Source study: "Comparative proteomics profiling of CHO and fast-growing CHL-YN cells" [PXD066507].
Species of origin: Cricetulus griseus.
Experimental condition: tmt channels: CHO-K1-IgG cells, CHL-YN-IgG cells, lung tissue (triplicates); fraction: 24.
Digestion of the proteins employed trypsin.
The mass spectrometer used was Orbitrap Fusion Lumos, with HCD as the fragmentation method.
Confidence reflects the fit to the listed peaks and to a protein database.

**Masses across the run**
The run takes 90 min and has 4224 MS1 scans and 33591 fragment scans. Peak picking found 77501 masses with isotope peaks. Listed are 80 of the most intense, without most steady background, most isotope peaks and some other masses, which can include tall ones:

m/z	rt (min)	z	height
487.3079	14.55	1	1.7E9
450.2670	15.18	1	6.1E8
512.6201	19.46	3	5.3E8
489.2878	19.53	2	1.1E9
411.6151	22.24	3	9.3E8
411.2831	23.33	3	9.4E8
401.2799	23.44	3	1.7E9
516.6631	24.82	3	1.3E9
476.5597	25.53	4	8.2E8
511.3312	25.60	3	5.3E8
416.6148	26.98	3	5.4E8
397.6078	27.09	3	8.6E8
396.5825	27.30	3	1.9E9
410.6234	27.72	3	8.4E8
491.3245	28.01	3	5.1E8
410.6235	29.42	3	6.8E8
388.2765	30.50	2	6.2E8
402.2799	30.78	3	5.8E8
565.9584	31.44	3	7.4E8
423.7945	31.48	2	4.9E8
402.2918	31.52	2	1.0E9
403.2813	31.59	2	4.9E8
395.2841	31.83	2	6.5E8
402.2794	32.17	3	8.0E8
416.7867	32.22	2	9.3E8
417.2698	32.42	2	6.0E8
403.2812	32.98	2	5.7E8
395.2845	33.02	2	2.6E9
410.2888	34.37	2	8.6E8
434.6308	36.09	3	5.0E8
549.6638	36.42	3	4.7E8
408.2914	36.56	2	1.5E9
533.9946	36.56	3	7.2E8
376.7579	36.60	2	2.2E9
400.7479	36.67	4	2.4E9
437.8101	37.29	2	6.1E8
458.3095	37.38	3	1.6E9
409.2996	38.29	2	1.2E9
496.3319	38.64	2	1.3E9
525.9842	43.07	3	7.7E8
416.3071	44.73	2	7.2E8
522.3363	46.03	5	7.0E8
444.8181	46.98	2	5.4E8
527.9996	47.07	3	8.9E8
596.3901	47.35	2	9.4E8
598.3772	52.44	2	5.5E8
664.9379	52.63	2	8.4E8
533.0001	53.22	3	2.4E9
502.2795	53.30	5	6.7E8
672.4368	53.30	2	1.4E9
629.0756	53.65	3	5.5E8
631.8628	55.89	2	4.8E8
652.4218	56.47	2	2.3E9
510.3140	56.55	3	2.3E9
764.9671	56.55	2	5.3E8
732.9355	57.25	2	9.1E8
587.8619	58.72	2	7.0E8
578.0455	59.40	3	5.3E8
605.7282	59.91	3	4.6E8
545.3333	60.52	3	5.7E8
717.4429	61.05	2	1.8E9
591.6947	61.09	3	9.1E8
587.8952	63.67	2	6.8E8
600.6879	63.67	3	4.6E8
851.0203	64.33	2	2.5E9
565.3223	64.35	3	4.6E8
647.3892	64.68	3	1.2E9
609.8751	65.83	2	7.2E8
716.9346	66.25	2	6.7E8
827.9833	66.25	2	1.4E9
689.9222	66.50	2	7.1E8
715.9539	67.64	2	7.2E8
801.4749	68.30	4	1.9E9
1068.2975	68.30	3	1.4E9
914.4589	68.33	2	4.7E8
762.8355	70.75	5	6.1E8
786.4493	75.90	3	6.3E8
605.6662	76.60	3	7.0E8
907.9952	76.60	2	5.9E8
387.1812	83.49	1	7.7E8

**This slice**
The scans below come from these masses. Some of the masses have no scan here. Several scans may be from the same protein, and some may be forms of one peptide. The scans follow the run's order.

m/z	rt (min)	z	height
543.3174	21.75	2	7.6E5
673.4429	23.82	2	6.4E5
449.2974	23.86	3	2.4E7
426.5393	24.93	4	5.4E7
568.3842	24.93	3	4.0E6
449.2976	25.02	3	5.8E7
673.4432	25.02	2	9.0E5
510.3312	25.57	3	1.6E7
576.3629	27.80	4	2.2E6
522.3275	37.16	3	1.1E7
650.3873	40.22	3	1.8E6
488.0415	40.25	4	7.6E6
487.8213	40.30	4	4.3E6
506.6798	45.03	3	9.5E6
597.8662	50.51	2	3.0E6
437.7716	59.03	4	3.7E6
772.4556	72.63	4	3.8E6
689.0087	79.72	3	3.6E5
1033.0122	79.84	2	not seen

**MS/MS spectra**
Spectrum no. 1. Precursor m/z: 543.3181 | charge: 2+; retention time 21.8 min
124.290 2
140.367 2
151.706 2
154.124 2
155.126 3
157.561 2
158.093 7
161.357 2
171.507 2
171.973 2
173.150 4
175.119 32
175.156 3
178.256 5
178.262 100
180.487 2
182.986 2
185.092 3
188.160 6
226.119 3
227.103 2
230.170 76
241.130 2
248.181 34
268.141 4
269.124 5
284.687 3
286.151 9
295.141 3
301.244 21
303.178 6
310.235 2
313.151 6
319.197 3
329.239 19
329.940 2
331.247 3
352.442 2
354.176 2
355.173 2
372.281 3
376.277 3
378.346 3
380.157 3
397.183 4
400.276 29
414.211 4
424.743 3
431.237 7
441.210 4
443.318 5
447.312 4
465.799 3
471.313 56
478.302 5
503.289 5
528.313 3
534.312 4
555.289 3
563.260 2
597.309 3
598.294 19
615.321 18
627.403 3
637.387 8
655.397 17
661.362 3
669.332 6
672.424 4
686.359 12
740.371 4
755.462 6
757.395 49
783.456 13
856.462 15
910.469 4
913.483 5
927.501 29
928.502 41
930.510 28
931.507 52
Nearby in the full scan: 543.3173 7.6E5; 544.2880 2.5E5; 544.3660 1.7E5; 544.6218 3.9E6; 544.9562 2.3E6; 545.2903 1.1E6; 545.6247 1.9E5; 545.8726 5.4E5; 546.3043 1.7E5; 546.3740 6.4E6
Possible sequences:
1. (tmt)-VAAPSQQR (0.99)
Protein: Cytosolic iron-sulfur assembly component 3 (Ciao3, G3HBU9)
Peaks accounted for: y1-NH3 158.093; y1 175.119; whole tag 230.170; y2-NH3 286.151; PSQ-H2O internal 295.141; a1 301.244; y2 303.178; PSQ internal 313.151; b1 329.239; a2 372.281; b2 400.276; y3-NH3 414.211; y3 431.237; PSQQ internal 441.210; a3 443.318; b3 471.313; precursor-H2O++ 534.312; y5-H2O 597.309; y5-NH3 598.294; y5 615.321; a5 627.403; b5-H2O 637.387; b5 655.397; y6-NH3 669.332; y6 686.359; y7-NH3 740.371; a6 755.462; y7 757.395; b6 783.456

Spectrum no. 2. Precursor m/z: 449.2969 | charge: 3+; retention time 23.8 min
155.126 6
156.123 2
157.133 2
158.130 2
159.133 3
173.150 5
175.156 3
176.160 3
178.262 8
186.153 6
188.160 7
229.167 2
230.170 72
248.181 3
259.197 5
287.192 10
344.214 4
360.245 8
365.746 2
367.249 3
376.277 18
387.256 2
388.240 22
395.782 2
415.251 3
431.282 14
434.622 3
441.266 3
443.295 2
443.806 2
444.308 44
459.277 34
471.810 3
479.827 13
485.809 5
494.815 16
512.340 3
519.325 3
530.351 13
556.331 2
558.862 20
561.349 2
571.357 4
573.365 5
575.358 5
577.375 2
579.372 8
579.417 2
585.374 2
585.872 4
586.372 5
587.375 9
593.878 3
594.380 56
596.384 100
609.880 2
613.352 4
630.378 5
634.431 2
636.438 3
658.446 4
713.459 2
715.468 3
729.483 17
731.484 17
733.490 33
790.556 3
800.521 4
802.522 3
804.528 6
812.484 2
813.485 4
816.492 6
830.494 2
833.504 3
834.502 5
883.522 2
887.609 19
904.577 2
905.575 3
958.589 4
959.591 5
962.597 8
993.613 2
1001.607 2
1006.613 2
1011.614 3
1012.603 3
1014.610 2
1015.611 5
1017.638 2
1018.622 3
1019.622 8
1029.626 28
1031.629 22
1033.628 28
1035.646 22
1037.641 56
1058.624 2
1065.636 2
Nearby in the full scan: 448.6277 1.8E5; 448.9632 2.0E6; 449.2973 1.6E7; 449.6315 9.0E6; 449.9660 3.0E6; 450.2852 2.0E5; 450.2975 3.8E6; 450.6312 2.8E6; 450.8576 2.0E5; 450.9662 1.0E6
Possible sequences:
1. (tmt)-GTAPGK(tmt)K(tmt) (0.99)
Protein: Large ribosomal subunit protein eL14 (Rpl14, A0A8C2L675)
Peaks accounted for: whole tag 230.170; a1 259.197; b1 287.192; a2 360.245; y1 376.277; b2 388.240; y3++ 395.782; a3 431.282; b3-H2O 441.266; precursor-H2O+++ 443.295; y4++ 444.308; b3 459.277; y5++ 479.827; b6++ 485.809; PGK(tmt) internal 512.340; y6++ 530.351; b4 556.331; b5 613.352; y3 790.556; y4 887.609

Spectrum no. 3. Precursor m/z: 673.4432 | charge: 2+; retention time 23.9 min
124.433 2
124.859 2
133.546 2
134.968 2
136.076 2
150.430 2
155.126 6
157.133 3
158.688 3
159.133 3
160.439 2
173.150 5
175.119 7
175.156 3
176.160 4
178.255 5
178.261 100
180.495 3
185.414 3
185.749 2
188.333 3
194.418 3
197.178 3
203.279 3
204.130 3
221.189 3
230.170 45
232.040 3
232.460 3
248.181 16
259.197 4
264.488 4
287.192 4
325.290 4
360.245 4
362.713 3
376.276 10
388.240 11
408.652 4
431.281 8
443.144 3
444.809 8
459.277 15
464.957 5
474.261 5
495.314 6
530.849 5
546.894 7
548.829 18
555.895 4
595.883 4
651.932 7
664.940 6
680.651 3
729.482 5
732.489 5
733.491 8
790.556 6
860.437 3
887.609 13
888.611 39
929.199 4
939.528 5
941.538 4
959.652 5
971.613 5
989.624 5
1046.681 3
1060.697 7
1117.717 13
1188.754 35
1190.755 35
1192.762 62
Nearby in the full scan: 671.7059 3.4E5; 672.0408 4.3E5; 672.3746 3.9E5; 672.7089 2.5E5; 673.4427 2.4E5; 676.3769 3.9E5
Same neutral mass as scan 2, at another charge and at about the same time. The peaks in common include scan 2's b1, b2, b3, y1, y3 and y4.
Possible sequences:
1. (tmt)-GTAPGK(tmt)K(tmt) (0.85)
Protein: Large ribosomal subunit protein eL14 (Rpl14, A0A8C2L675)
Peaks accounted for: whole tag 230.170; a1 259.197; b1 287.192; a2 360.245; y1 376.276; b2 388.240; a3 431.281; b3 459.277; y3 790.556; y4 887.609

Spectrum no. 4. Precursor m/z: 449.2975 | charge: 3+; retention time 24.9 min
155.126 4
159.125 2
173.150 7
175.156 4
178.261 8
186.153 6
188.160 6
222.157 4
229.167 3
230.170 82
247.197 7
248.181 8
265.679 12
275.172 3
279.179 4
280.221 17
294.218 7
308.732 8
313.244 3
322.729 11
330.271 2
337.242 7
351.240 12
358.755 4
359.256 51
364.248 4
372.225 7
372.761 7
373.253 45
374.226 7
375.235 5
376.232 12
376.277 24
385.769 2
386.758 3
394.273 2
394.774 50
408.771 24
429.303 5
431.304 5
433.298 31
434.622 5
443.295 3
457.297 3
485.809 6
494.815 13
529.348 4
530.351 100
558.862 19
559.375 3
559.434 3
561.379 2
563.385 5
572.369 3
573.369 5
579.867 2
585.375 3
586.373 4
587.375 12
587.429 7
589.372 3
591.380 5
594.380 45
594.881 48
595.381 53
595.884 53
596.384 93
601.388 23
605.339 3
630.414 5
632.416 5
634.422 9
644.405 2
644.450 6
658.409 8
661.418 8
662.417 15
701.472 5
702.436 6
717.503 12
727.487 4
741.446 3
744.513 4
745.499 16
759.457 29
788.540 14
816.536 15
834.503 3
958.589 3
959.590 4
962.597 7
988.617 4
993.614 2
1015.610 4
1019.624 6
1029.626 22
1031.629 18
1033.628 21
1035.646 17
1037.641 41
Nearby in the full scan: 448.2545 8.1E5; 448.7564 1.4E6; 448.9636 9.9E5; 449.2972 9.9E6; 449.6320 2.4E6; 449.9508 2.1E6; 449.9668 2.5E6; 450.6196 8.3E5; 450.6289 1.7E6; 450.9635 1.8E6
Possible sequences:
1. (tmt)-K(tmt)GTAPGK(tmt) (0.99)
Protein: Large ribosomal subunit protein eL14 (Rpl14, A0A8C2L675)
Peaks accounted for: whole tag 230.170; y3++ 265.679; b1++ 294.218; b2++ 322.729; b3-H2O++ 364.248; b3++ 373.253; y1 376.277; b4++ 408.771; y2 433.298; precursor-H2O+++ 443.295; b5++ 457.297; b6++ 485.809; y3 530.351; a1 559.434; b1 587.429; y4 601.388; b2 644.450; y5 702.436; a3 717.503; b3-H2O 727.487; y6-H2O 741.446; b3 745.499; y6 759.457; a4 788.540; b4 816.536

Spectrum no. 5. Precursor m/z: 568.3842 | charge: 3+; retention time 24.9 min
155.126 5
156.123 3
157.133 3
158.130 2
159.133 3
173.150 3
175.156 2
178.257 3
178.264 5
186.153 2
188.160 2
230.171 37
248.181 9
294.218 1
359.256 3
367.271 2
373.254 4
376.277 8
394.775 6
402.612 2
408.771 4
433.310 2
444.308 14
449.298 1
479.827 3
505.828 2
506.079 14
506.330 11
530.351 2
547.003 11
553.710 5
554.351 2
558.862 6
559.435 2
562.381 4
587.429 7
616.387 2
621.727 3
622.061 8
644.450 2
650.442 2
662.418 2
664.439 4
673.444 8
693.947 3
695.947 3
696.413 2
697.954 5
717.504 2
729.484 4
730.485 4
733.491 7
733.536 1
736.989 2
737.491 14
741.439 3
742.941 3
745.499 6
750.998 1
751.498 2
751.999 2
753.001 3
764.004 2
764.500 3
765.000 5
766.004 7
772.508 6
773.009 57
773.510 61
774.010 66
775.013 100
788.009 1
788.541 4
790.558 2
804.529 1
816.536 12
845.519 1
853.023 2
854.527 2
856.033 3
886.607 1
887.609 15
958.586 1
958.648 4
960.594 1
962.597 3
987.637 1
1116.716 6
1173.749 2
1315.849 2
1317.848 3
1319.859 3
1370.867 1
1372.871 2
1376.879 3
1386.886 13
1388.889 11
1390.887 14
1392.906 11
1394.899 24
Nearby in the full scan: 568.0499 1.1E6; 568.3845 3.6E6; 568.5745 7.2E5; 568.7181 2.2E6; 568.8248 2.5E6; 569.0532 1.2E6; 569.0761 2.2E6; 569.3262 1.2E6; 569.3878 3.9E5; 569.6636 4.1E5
Relative to scan 3, this peptide measures about 357.26 Da heavier. Recurring here: that scan's y1, y3 and y4. Shifted by that mass: that scan's b1 to 644.450 (b2 here), b2 to 745.499 (b3 here), b3 to 816.536 (b4 here).
Possible sequences:
1. (tmt)-K(tmt)GTAPGK(tmt)K(tmt) (0.99)
Protein: Large ribosomal subunit protein eL14 (Rpl14, A0A8C2L675)
Peaks accounted for: whole tag 230.171; b1++ 294.218; y2++ 367.271; b3++ 373.254; y1 376.277; b4++ 408.771; y4++ 444.308; y5++ 479.827; y6++ 530.351; y7++ 558.862; a1 559.435; precursor-H2O+++ 562.381; b1 587.429; b2 644.450; b7++ 664.439; a3 717.504; y2 733.536; b3 745.499; a4 788.541; y3 790.558; b4 816.536; y4 887.609; y5 958.648; y7 1116.716

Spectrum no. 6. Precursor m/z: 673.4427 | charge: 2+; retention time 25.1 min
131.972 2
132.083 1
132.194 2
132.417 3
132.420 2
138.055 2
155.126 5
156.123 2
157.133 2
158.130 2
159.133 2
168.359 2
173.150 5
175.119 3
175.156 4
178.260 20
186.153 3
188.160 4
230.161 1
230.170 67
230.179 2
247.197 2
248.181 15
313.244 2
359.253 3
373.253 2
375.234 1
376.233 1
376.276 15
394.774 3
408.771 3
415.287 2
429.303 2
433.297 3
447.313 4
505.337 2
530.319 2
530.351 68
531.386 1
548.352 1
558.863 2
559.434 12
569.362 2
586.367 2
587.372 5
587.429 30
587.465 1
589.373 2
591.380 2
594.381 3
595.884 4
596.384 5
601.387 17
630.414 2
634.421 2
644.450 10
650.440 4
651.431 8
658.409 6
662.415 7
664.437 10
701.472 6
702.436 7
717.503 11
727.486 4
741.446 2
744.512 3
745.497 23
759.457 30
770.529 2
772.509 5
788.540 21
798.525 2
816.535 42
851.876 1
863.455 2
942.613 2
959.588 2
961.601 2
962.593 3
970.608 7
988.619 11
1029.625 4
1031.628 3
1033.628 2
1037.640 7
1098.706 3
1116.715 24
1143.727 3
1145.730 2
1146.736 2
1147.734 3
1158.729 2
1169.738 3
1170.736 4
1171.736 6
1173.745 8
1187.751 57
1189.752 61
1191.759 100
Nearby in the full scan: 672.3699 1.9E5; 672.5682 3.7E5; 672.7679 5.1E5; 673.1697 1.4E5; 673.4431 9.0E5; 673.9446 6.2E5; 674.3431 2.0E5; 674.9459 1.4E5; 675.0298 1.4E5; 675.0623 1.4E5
The same neutral mass as scan 4, in a different charge state and at about the same time. Recurring here: that scan's b4, b4++, y1, y2, y3, y4, y5 and y6.
Possible sequences:
1. (tmt)-K(tmt)GTAPGK(tmt) (0.99)
Protein: Large ribosomal subunit protein eL14 (Rpl14, A0A8C2L675)
Peaks accounted for: whole tag 230.170; y1-NH3 359.253; y1 376.276; b4++ 408.771; y2-H2O 415.287; y2 433.297; y3 530.351; a1 559.434; b1 587.429; y4 601.387; b2 644.450; precursor-H2O++ 664.437; y5 702.436; a3 717.503; b3-H2O 727.486; y6-H2O 741.446; b3 745.497; y6 759.457; a4 788.540; b4-H2O 798.525; b4 816.535; a6 942.613; b6 970.608

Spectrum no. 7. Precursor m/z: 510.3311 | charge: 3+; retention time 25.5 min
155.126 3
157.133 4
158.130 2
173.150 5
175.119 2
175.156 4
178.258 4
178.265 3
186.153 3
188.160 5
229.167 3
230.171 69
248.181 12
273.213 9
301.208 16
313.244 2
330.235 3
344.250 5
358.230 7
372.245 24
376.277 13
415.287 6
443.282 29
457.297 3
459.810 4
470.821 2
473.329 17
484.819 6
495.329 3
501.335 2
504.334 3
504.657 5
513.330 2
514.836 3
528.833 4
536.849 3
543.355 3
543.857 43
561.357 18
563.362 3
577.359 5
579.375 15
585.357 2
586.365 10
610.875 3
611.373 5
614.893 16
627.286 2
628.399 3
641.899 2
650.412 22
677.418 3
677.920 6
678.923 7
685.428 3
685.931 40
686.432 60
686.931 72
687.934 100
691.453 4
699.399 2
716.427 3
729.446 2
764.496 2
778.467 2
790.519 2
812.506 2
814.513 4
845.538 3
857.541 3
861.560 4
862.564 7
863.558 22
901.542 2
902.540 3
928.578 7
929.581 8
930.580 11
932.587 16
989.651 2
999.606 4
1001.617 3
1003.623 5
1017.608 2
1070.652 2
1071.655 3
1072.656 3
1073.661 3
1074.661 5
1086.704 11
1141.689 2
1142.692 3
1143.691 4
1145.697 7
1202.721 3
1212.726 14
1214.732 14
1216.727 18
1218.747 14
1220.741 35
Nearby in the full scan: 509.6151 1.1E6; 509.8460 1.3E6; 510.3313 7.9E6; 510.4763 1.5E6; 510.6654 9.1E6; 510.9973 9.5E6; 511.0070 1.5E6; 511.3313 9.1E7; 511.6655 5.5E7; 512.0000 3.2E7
Possible sequences:
1. (tmt)-AAAPAK(tmt)GQK(tmt) (0.99)
Protein: Large ribosomal subunit protein eL14 (Rpl14, A0A8C2L675)
Peaks accounted for: whole tag 230.171; a1 273.213; b1 301.208; a2 344.250; b2 372.245; y1 376.277; a3 415.287; b3 443.282; y4++ 459.810; b6++ 484.819; y5++ 495.329; y2 504.334; precursor-NH3+++ 504.657; b7++ 513.330; y6++ 543.857; y3 561.357; b8++ 577.359; y7++ 579.375; b5 611.373; y8++ 614.893; y5 989.651; y6 1086.704

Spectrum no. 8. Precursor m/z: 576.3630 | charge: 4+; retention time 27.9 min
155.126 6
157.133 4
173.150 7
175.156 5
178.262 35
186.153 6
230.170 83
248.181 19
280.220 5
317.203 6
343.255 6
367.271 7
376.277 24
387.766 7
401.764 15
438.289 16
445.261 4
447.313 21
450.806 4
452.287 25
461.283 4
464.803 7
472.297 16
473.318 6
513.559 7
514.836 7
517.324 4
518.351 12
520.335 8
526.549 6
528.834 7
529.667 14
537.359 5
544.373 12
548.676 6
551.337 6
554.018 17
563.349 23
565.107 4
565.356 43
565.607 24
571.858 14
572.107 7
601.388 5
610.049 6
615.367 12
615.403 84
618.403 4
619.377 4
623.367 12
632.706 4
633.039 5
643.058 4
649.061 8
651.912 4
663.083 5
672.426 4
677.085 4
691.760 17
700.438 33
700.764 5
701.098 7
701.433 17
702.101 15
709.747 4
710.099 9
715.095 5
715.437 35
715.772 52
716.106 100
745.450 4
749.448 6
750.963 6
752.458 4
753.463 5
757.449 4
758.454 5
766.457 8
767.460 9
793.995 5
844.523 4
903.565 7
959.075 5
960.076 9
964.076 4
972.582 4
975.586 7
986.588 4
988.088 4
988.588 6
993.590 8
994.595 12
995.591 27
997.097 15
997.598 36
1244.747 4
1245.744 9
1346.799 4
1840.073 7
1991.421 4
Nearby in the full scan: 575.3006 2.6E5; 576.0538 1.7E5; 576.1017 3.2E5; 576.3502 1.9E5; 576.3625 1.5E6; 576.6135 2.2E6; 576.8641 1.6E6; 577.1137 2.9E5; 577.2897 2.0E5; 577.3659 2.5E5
Possible sequences:
1. (tmt)-SQK(tmt)TPTQK(tmt)TPAAK(tmt) (0.99)
Protein: Large ribosomal subunit protein eL14 (Rpl14, A0A8C2L675)
Peaks accounted for: whole tag 230.170; b1 317.203; y1 376.277; b3++ 401.764; b2 445.261; y2 447.313; b4++ 452.287; y3 518.351; b8+++ 529.667; y6++ 537.359; b6++ 551.337; b9+++ 563.349; precursor-H2O++++ 571.858; precursor-NH3++++ 572.107; y7++ 601.388; b7++ 615.367; y4 615.403; b11+++ 619.377; b12+++ 643.058; y8++ 651.912; y9++ 700.438; y10++ 750.963; b8++ 793.995; b9++ 844.523; b4 903.565; b12++ 964.076

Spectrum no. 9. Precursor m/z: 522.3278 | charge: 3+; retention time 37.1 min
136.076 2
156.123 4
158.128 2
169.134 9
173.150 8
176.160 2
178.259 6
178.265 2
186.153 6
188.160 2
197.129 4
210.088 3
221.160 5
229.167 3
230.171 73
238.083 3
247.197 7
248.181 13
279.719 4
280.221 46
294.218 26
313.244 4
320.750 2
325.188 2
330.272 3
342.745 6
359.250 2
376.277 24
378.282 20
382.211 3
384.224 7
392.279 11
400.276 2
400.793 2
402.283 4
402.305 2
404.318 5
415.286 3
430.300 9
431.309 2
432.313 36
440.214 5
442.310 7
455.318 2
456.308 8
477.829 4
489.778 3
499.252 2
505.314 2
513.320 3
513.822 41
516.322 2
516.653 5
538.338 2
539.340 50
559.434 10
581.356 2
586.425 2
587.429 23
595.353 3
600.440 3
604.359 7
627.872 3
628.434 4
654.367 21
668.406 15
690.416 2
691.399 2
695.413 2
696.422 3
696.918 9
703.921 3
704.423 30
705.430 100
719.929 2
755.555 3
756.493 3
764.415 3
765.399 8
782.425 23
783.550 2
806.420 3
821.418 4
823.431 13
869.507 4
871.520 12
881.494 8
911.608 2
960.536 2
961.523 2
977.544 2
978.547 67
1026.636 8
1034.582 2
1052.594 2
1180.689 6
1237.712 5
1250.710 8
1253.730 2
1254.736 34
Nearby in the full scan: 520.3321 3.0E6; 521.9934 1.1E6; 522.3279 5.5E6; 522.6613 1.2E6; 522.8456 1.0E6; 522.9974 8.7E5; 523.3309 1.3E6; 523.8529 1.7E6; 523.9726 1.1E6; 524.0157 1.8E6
Possible sequences:
1. (tmt)-K(tmt)PVQDYK(tmt) (0.99)
Protein: Serotransferrin (I79_003225, G3GZG6)
Peaks accounted for: Imm-Y 136.076; whole tag 230.171; b1++ 294.218; PVQ internal 325.188; b2++ 342.745; y1-NH3 359.250; y1 376.277; b3++ 392.279; PVQD internal 440.214; b4++ 456.308; y6++ 489.778; b5-NH3++ 505.314; b5++ 513.822; precursor-H2O+++ 516.322; precursor-NH3+++ 516.653; y2 539.340; a1 559.434; b1 587.429; b6++ 595.353; y3 654.367; a3 755.555; y4-H2O 764.415; y4-NH3 765.399; y4 782.425; b3 783.550; y5 881.494; b4 911.608; y6-H2O 960.536; y6-NH3 961.523; y6 978.547; b5 1026.636

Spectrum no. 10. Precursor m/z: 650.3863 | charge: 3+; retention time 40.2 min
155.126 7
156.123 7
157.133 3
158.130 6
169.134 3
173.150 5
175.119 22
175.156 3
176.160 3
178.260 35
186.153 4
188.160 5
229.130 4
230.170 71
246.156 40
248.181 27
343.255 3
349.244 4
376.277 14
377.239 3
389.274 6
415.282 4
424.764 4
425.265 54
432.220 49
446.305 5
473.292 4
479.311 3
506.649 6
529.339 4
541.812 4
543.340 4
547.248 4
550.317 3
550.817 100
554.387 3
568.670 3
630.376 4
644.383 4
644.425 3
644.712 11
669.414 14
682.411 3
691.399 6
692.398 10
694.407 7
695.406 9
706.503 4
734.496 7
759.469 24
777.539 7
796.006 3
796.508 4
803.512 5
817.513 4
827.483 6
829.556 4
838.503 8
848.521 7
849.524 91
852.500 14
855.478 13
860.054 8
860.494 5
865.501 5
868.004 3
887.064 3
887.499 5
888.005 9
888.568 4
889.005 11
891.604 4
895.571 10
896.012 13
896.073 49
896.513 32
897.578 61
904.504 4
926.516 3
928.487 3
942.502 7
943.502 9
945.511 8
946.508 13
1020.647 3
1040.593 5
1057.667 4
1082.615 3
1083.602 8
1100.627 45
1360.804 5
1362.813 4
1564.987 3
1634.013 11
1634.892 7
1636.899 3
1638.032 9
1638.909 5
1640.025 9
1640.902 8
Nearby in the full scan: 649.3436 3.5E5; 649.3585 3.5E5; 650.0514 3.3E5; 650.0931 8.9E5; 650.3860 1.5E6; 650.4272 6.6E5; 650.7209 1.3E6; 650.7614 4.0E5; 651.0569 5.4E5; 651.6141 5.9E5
Possible sequences:
1. (tmt)-FK(tmt)DPVK(tmt)DGEAR (0.99)
Protein: V-type proton ATPase catalytic subunit A (Atp6v1a, G3H066)
Peaks accounted for: y1 175.119; y2-NH3 229.130; whole tag 230.170; y2 246.156; a1 349.244; b1 377.239; b3++ 425.265; y4 432.220; K(tmt)D internal 473.292; y8-H2O++ 541.812; y5 547.248; y8++ 550.817; PVK(tmt) internal 554.387; precursor-H2O+++ 644.383; precursor-NH3+++ 644.712; K(tmt)DPV internal 669.414; a2 706.503; b2 734.496; b7++ 759.469; b3 849.524; b9++ 852.500; PVK(tmt)DGE internal 855.478; y6 904.504; y8-H2O 1082.615; y8-NH3 1083.602; y8 1100.627

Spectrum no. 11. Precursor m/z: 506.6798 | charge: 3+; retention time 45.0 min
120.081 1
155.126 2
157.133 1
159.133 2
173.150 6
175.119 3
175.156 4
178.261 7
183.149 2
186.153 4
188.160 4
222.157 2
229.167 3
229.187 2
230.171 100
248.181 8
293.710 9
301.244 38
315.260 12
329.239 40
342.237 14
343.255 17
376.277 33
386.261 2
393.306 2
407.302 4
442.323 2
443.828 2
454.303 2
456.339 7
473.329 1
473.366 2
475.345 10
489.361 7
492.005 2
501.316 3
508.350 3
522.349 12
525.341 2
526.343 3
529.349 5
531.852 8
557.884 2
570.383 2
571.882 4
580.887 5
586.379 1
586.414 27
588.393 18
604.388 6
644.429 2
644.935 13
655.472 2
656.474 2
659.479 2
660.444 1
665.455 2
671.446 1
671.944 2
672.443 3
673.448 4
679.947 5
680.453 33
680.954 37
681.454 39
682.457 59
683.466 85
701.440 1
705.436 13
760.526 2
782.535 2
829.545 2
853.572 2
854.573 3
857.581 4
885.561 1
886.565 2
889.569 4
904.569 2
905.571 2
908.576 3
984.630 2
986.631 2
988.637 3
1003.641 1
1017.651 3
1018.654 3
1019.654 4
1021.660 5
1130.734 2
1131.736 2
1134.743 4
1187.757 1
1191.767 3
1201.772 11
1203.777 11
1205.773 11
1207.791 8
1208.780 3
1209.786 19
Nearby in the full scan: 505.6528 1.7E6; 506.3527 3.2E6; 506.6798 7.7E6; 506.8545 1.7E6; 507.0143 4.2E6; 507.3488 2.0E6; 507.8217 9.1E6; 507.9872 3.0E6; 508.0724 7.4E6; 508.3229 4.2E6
Possible sequences:
1. (tmt)-IIK(tmt)TEVK(tmt) (0.99)
Protein: Large ribosomal subunit protein eL14 (Rpl14, A0A8C2L675)
Peaks accounted for: whole tag 230.171; a1 315.260; b1 343.255; y1 376.277; b3++ 407.302; b2 456.339; y2 475.345; b5++ 522.349; y5++ 531.852; b6++ 571.882; y3-H2O 586.379; y6++ 588.393; y3 604.388; y4 705.436

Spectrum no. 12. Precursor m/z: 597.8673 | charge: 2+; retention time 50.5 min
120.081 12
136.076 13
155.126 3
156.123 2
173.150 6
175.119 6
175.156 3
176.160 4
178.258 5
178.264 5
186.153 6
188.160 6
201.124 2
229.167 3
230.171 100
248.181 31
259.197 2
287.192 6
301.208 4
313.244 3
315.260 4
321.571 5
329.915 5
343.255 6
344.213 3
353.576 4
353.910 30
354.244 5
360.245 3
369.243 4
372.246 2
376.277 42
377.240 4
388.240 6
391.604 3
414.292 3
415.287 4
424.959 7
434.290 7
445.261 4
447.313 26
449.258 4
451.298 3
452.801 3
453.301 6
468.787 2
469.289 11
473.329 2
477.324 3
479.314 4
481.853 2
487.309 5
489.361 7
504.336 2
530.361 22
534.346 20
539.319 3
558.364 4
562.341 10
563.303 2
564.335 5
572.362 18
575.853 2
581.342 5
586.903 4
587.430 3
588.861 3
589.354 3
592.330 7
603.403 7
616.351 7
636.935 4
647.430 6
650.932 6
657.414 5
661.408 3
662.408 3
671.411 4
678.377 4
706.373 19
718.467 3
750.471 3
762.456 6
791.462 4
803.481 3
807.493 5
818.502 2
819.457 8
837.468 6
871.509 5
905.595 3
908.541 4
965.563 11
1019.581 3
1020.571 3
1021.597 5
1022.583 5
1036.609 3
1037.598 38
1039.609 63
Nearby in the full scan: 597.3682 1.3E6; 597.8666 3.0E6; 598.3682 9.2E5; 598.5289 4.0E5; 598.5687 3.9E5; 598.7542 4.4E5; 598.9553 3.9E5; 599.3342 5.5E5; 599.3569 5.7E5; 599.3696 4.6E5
Possible sequences:
1. (tmt)-GTGFNLK(tmt) (0.99)
Protein: Serotransferrin (I79_003225, G3GZG6)
Peaks accounted for: Imm-F 120.081; whole tag 230.171; a1 259.197; b1 287.192; a2 360.245; y1 376.277; b2 388.240; b3 445.261; y2 489.361; a4 564.335; precursor-H2O++ 588.861; precursor-NH3++ 589.354; b4 592.330; y3 603.403; a5 678.377; b5 706.373; y4 750.471; a6 791.462; y5 807.493; b6 819.457; y6 908.541

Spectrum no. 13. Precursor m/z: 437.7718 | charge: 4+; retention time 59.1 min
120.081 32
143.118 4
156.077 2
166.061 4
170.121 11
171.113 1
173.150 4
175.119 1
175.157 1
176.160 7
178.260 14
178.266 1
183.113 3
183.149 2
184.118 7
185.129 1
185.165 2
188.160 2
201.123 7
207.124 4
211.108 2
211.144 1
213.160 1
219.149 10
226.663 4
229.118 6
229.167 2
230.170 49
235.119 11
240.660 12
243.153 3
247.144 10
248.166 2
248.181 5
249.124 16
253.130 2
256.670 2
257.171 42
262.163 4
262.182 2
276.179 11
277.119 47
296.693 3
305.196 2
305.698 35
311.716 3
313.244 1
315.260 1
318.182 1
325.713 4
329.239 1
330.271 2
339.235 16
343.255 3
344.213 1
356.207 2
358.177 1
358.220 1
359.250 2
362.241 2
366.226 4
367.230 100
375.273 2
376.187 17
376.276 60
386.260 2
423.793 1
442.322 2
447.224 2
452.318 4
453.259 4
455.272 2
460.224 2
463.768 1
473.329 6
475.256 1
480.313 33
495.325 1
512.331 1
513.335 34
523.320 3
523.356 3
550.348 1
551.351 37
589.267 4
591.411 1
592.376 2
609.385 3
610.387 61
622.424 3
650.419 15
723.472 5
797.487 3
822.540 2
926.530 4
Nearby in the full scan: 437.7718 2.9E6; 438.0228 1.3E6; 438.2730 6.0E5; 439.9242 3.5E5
Possible sequences:
1. (tmt)-HLAVFEVLPHK(tmt) (0.99)
Protein: Serotransferrin (I79_003225, G3GZG6)
Peaks accounted for: Imm-F 120.081; AV-CO internal 143.118; AV internal 171.113; LP-CO internal 183.149; b1++ 184.118; LA internal 185.129; VL-CO internal 185.165; EV-CO internal 201.123; PH-CO internal 207.124; EV-H2O internal 211.108; LP internal 211.144; VL internal 213.160; VF-CO internal 219.149; EV internal 229.118; whole tag 230.170; PH internal 235.119; b2++ 240.660; VF internal 247.144; FE-CO internal 249.124; y2++ 257.171; b3++ 276.179; FE internal 277.119; y3++ 305.698; AVF internal 318.182; b4++ 325.713; a1 339.235; VFE-H2O internal 358.177; y1-NH3 359.250; y4++ 362.241; b1 367.230; VFE internal 376.187; y1 376.276; AVFE internal 447.224; a2 452.318; b6++ 463.768; VFEV internal 475.256; b2 480.313; y2-H2O 495.325; y2 513.335; a3 523.356; b3 551.351; y3-H2O 592.376; y3 610.387; a4 622.424; b4 650.419; y4 723.472; b5 797.487; y5 822.540; b6 926.530

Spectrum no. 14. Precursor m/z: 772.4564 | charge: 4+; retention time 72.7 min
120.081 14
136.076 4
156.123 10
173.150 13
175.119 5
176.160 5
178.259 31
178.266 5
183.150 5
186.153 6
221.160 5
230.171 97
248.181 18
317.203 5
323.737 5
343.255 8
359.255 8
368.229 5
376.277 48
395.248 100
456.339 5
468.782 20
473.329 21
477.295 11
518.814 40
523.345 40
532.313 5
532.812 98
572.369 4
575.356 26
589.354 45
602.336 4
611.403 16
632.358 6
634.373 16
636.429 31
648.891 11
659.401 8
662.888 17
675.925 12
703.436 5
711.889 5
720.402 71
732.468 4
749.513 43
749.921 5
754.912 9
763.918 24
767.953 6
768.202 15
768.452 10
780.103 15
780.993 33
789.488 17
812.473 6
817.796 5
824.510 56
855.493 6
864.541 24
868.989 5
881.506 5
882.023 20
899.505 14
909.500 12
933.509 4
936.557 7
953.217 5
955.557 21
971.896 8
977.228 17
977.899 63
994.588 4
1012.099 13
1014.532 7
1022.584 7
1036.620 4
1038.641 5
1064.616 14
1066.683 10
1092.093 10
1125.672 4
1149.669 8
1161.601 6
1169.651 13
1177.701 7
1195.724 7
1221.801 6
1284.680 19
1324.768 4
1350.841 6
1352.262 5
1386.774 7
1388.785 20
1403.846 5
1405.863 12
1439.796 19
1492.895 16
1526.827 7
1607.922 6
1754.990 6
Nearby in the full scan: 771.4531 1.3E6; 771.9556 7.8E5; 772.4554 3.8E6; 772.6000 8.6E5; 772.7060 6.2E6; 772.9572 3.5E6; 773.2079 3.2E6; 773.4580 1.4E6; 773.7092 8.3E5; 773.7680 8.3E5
Possible sequences:
1. (tmt)-SK(tmt)DFQLFDSPIEK(tmt)DLLFK(tmt) (0.99)
Protein: Serotransferrin (I79_003225, G3GZG6)
Peaks accounted for: Imm-F 120.081; whole tag 230.171; b1 317.203; y1 376.277; b3++ 395.248; b4++ 468.782; y2 523.345; b5++ 532.812; b6++ 589.354; EK(tmt)D internal 602.336; y6++ 611.403; y3 636.429; b7++ 662.888; y7++ 675.925; b8-NH3++ 711.889; b8++ 720.402; y8++ 732.468; y4 749.513; b9-H2O++ 754.912; b9++ 763.918; precursor-H2O++++ 767.953; precursor-NH3++++ 768.202; precursor-NH3++++ isotope 768.452; b14+++ 780.103; y9++ 780.993; b3 789.488; PIEK(tmt)D internal 812.473; b15+++ 817.796; y10++ 824.510; b16+++ 855.493; y5 864.541; b11++ 868.989; y11++ 882.023; b12++ 933.509; b4 936.557; y12++ 955.557; y13++ 1012.099; a5 1036.620; b5 1064.616; y15++ 1149.669; b14++ 1169.651; b6 1177.701; y6 1221.801; b7 1324.768; y7 1350.841; b8 1439.796; b9 1526.827

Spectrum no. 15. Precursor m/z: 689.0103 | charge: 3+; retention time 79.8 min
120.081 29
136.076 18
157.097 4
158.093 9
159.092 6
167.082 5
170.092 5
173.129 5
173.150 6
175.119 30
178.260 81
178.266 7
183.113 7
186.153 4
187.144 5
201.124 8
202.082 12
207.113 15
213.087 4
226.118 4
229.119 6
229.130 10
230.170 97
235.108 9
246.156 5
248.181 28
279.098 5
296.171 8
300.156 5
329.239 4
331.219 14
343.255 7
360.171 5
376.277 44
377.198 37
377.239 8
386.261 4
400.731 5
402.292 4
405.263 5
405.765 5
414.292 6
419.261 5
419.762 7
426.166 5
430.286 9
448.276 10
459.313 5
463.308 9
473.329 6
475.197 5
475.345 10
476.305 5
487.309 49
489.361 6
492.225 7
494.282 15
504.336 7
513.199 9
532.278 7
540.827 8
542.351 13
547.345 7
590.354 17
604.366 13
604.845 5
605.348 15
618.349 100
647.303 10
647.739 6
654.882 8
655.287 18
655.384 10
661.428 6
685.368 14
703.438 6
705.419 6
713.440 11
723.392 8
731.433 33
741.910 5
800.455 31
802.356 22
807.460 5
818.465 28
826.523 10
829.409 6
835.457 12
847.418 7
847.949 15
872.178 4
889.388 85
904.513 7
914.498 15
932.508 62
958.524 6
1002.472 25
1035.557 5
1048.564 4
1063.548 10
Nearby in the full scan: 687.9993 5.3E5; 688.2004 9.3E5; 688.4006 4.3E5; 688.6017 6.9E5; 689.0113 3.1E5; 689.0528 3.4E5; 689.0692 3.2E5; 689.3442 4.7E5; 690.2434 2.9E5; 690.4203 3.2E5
Possible sequences:
1. (tmt)-TVGMLSNMISFYDMAR (0.99)
Protein: V-type proton ATPase catalytic subunit A (Atp6v1a, G3H066)
Peaks accounted for: Imm-F 120.081; Imm-Y 136.076; VG internal 157.097; y1-NH3 158.093; LS-CO internal 173.129; y1 175.119; LS-H2O internal 183.113; LS internal 201.124; SN internal 202.082; SF-CO internal 207.113; y2-NH3 229.130; whole tag 230.170; SF internal 235.108; y2 246.156; YD internal 279.098; b1 331.219; y3-NH3 360.171; y3 377.198; a2 402.292; FYD internal 426.166; b2 430.286; a3 459.313; y4-NH3 475.197; b3 487.309; y4 492.225; SFYD internal 513.199; a4 590.354; b4 618.349; y5 655.287; a5 703.438; b5 731.433; b6-H2O 800.455; y6 802.356; b6 818.465; y7 889.388; a7 904.513; b7-H2O 914.498; b7 932.508; y8 1002.472; a8 1035.557; b8 1063.548

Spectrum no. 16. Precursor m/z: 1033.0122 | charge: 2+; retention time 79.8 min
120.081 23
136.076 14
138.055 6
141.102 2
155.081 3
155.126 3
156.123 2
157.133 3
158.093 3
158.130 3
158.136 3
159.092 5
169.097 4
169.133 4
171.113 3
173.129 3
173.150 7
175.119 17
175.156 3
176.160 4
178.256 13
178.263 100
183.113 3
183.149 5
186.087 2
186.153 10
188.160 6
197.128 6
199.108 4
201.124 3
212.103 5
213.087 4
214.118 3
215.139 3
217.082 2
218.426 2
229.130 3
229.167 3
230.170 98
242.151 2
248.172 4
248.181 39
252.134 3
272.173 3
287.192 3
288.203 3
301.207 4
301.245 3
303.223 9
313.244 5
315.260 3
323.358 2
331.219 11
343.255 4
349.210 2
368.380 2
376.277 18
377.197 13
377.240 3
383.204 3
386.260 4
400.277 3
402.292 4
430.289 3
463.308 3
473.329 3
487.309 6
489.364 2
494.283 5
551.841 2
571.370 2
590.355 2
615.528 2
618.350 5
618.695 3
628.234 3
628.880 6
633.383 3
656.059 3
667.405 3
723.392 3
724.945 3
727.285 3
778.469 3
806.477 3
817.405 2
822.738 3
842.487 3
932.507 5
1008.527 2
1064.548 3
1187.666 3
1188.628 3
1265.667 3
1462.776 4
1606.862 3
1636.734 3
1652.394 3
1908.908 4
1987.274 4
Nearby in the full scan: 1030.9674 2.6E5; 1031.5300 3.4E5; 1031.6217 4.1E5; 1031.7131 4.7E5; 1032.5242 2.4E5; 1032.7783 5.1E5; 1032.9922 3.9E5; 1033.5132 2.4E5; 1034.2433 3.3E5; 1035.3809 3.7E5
The same neutral mass as scan 15, in a different charge state and at about the same time. Recurring here: scan 15's b1, b2, b3, b4, b7, y1 and y3.
Possible sequences:
1. (tmt)-TVGMLSNMISFYDMAR (0.90)
Protein: V-type proton ATPase catalytic subunit A (Atp6v1a, G3H066)
Peaks accounted for: Imm-F 120.081; Imm-Y 136.076; y1-NH3 158.093; y1 175.119; y2-NH3 229.130; whole tag 230.170; a1 303.223; b1 331.219; y3 377.197; a2 402.292; b2 430.289; b3 487.309; a4 590.355; b4 618.350; b7 932.507

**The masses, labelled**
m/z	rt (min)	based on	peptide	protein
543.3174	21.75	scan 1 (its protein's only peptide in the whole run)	(tmt)-VAAPSQQR	Ciao3 (rests on one peptide)
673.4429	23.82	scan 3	(tmt)-GTAPGK(tmt)K(tmt)	Rpl14
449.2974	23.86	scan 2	(tmt)-GTAPGK(tmt)K(tmt)	Rpl14
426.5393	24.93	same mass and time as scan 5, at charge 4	(tmt)-K(tmt)GTAPGK(tmt)K(tmt)	Rpl14
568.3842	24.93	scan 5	(tmt)-K(tmt)GTAPGK(tmt)K(tmt)	Rpl14
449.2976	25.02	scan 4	(tmt)-K(tmt)GTAPGK(tmt)	Rpl14
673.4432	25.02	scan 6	(tmt)-K(tmt)GTAPGK(tmt)	Rpl14
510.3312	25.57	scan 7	(tmt)-AAAPAK(tmt)GQK(tmt)	Rpl14
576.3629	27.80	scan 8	(tmt)-SQK(tmt)TPTQK(tmt)TPAAK(tmt)	Rpl14
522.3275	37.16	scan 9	(tmt)-K(tmt)PVQDYK(tmt)	Serotransferrin (G3GZG6)
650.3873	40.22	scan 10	(tmt)-FK(tmt)DPVK(tmt)DGEAR	Atp6v1a
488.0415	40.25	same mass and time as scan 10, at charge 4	(tmt)-FK(tmt)DPVK(tmt)DGEAR	Atp6v1a
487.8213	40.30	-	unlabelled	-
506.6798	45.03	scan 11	(tmt)-IIK(tmt)TEVK(tmt)	Rpl14
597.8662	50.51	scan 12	(tmt)-GTGFNLK(tmt)	Serotransferrin (G3GZG6)
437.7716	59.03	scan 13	(tmt)-HLAVFEVLPHK(tmt)	Serotransferrin (G3GZG6)
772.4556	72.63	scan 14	(tmt)-SK(tmt)DFQLFDSPIEK(tmt)DLLFK(tmt)	Serotransferrin (G3GZG6)
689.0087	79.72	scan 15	(tmt)-TVGMLSNMISFYDMAR	Atp6v1a
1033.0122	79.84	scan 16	(tmt)-TVGMLSNMISFYDMAR	Atp6v1a

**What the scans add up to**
- Scans 2, 3, 4, 5, 6, 7, 8 and 11: 6 peptides of Large ribosomal subunit protein eL14 (Rpl14, A0A8C2L675). These scans cover residues 122-128, 168-175 and 186-207 of its 213 residues.
- Scans 9, 12, 13 and 14: 4 peptides of Serotransferrin (I79_003225, G3GZG6). These scans cover residues 182-192, 683-689, 879-896 and 1154-1160 of its 1227 residues.
- Scans 10, 15 and 16: 2 peptides of V-type proton ATPase catalytic subunit A (Atp6v1a, G3H066). These scans cover residues 537-552 and 586-596 of its 617 residues.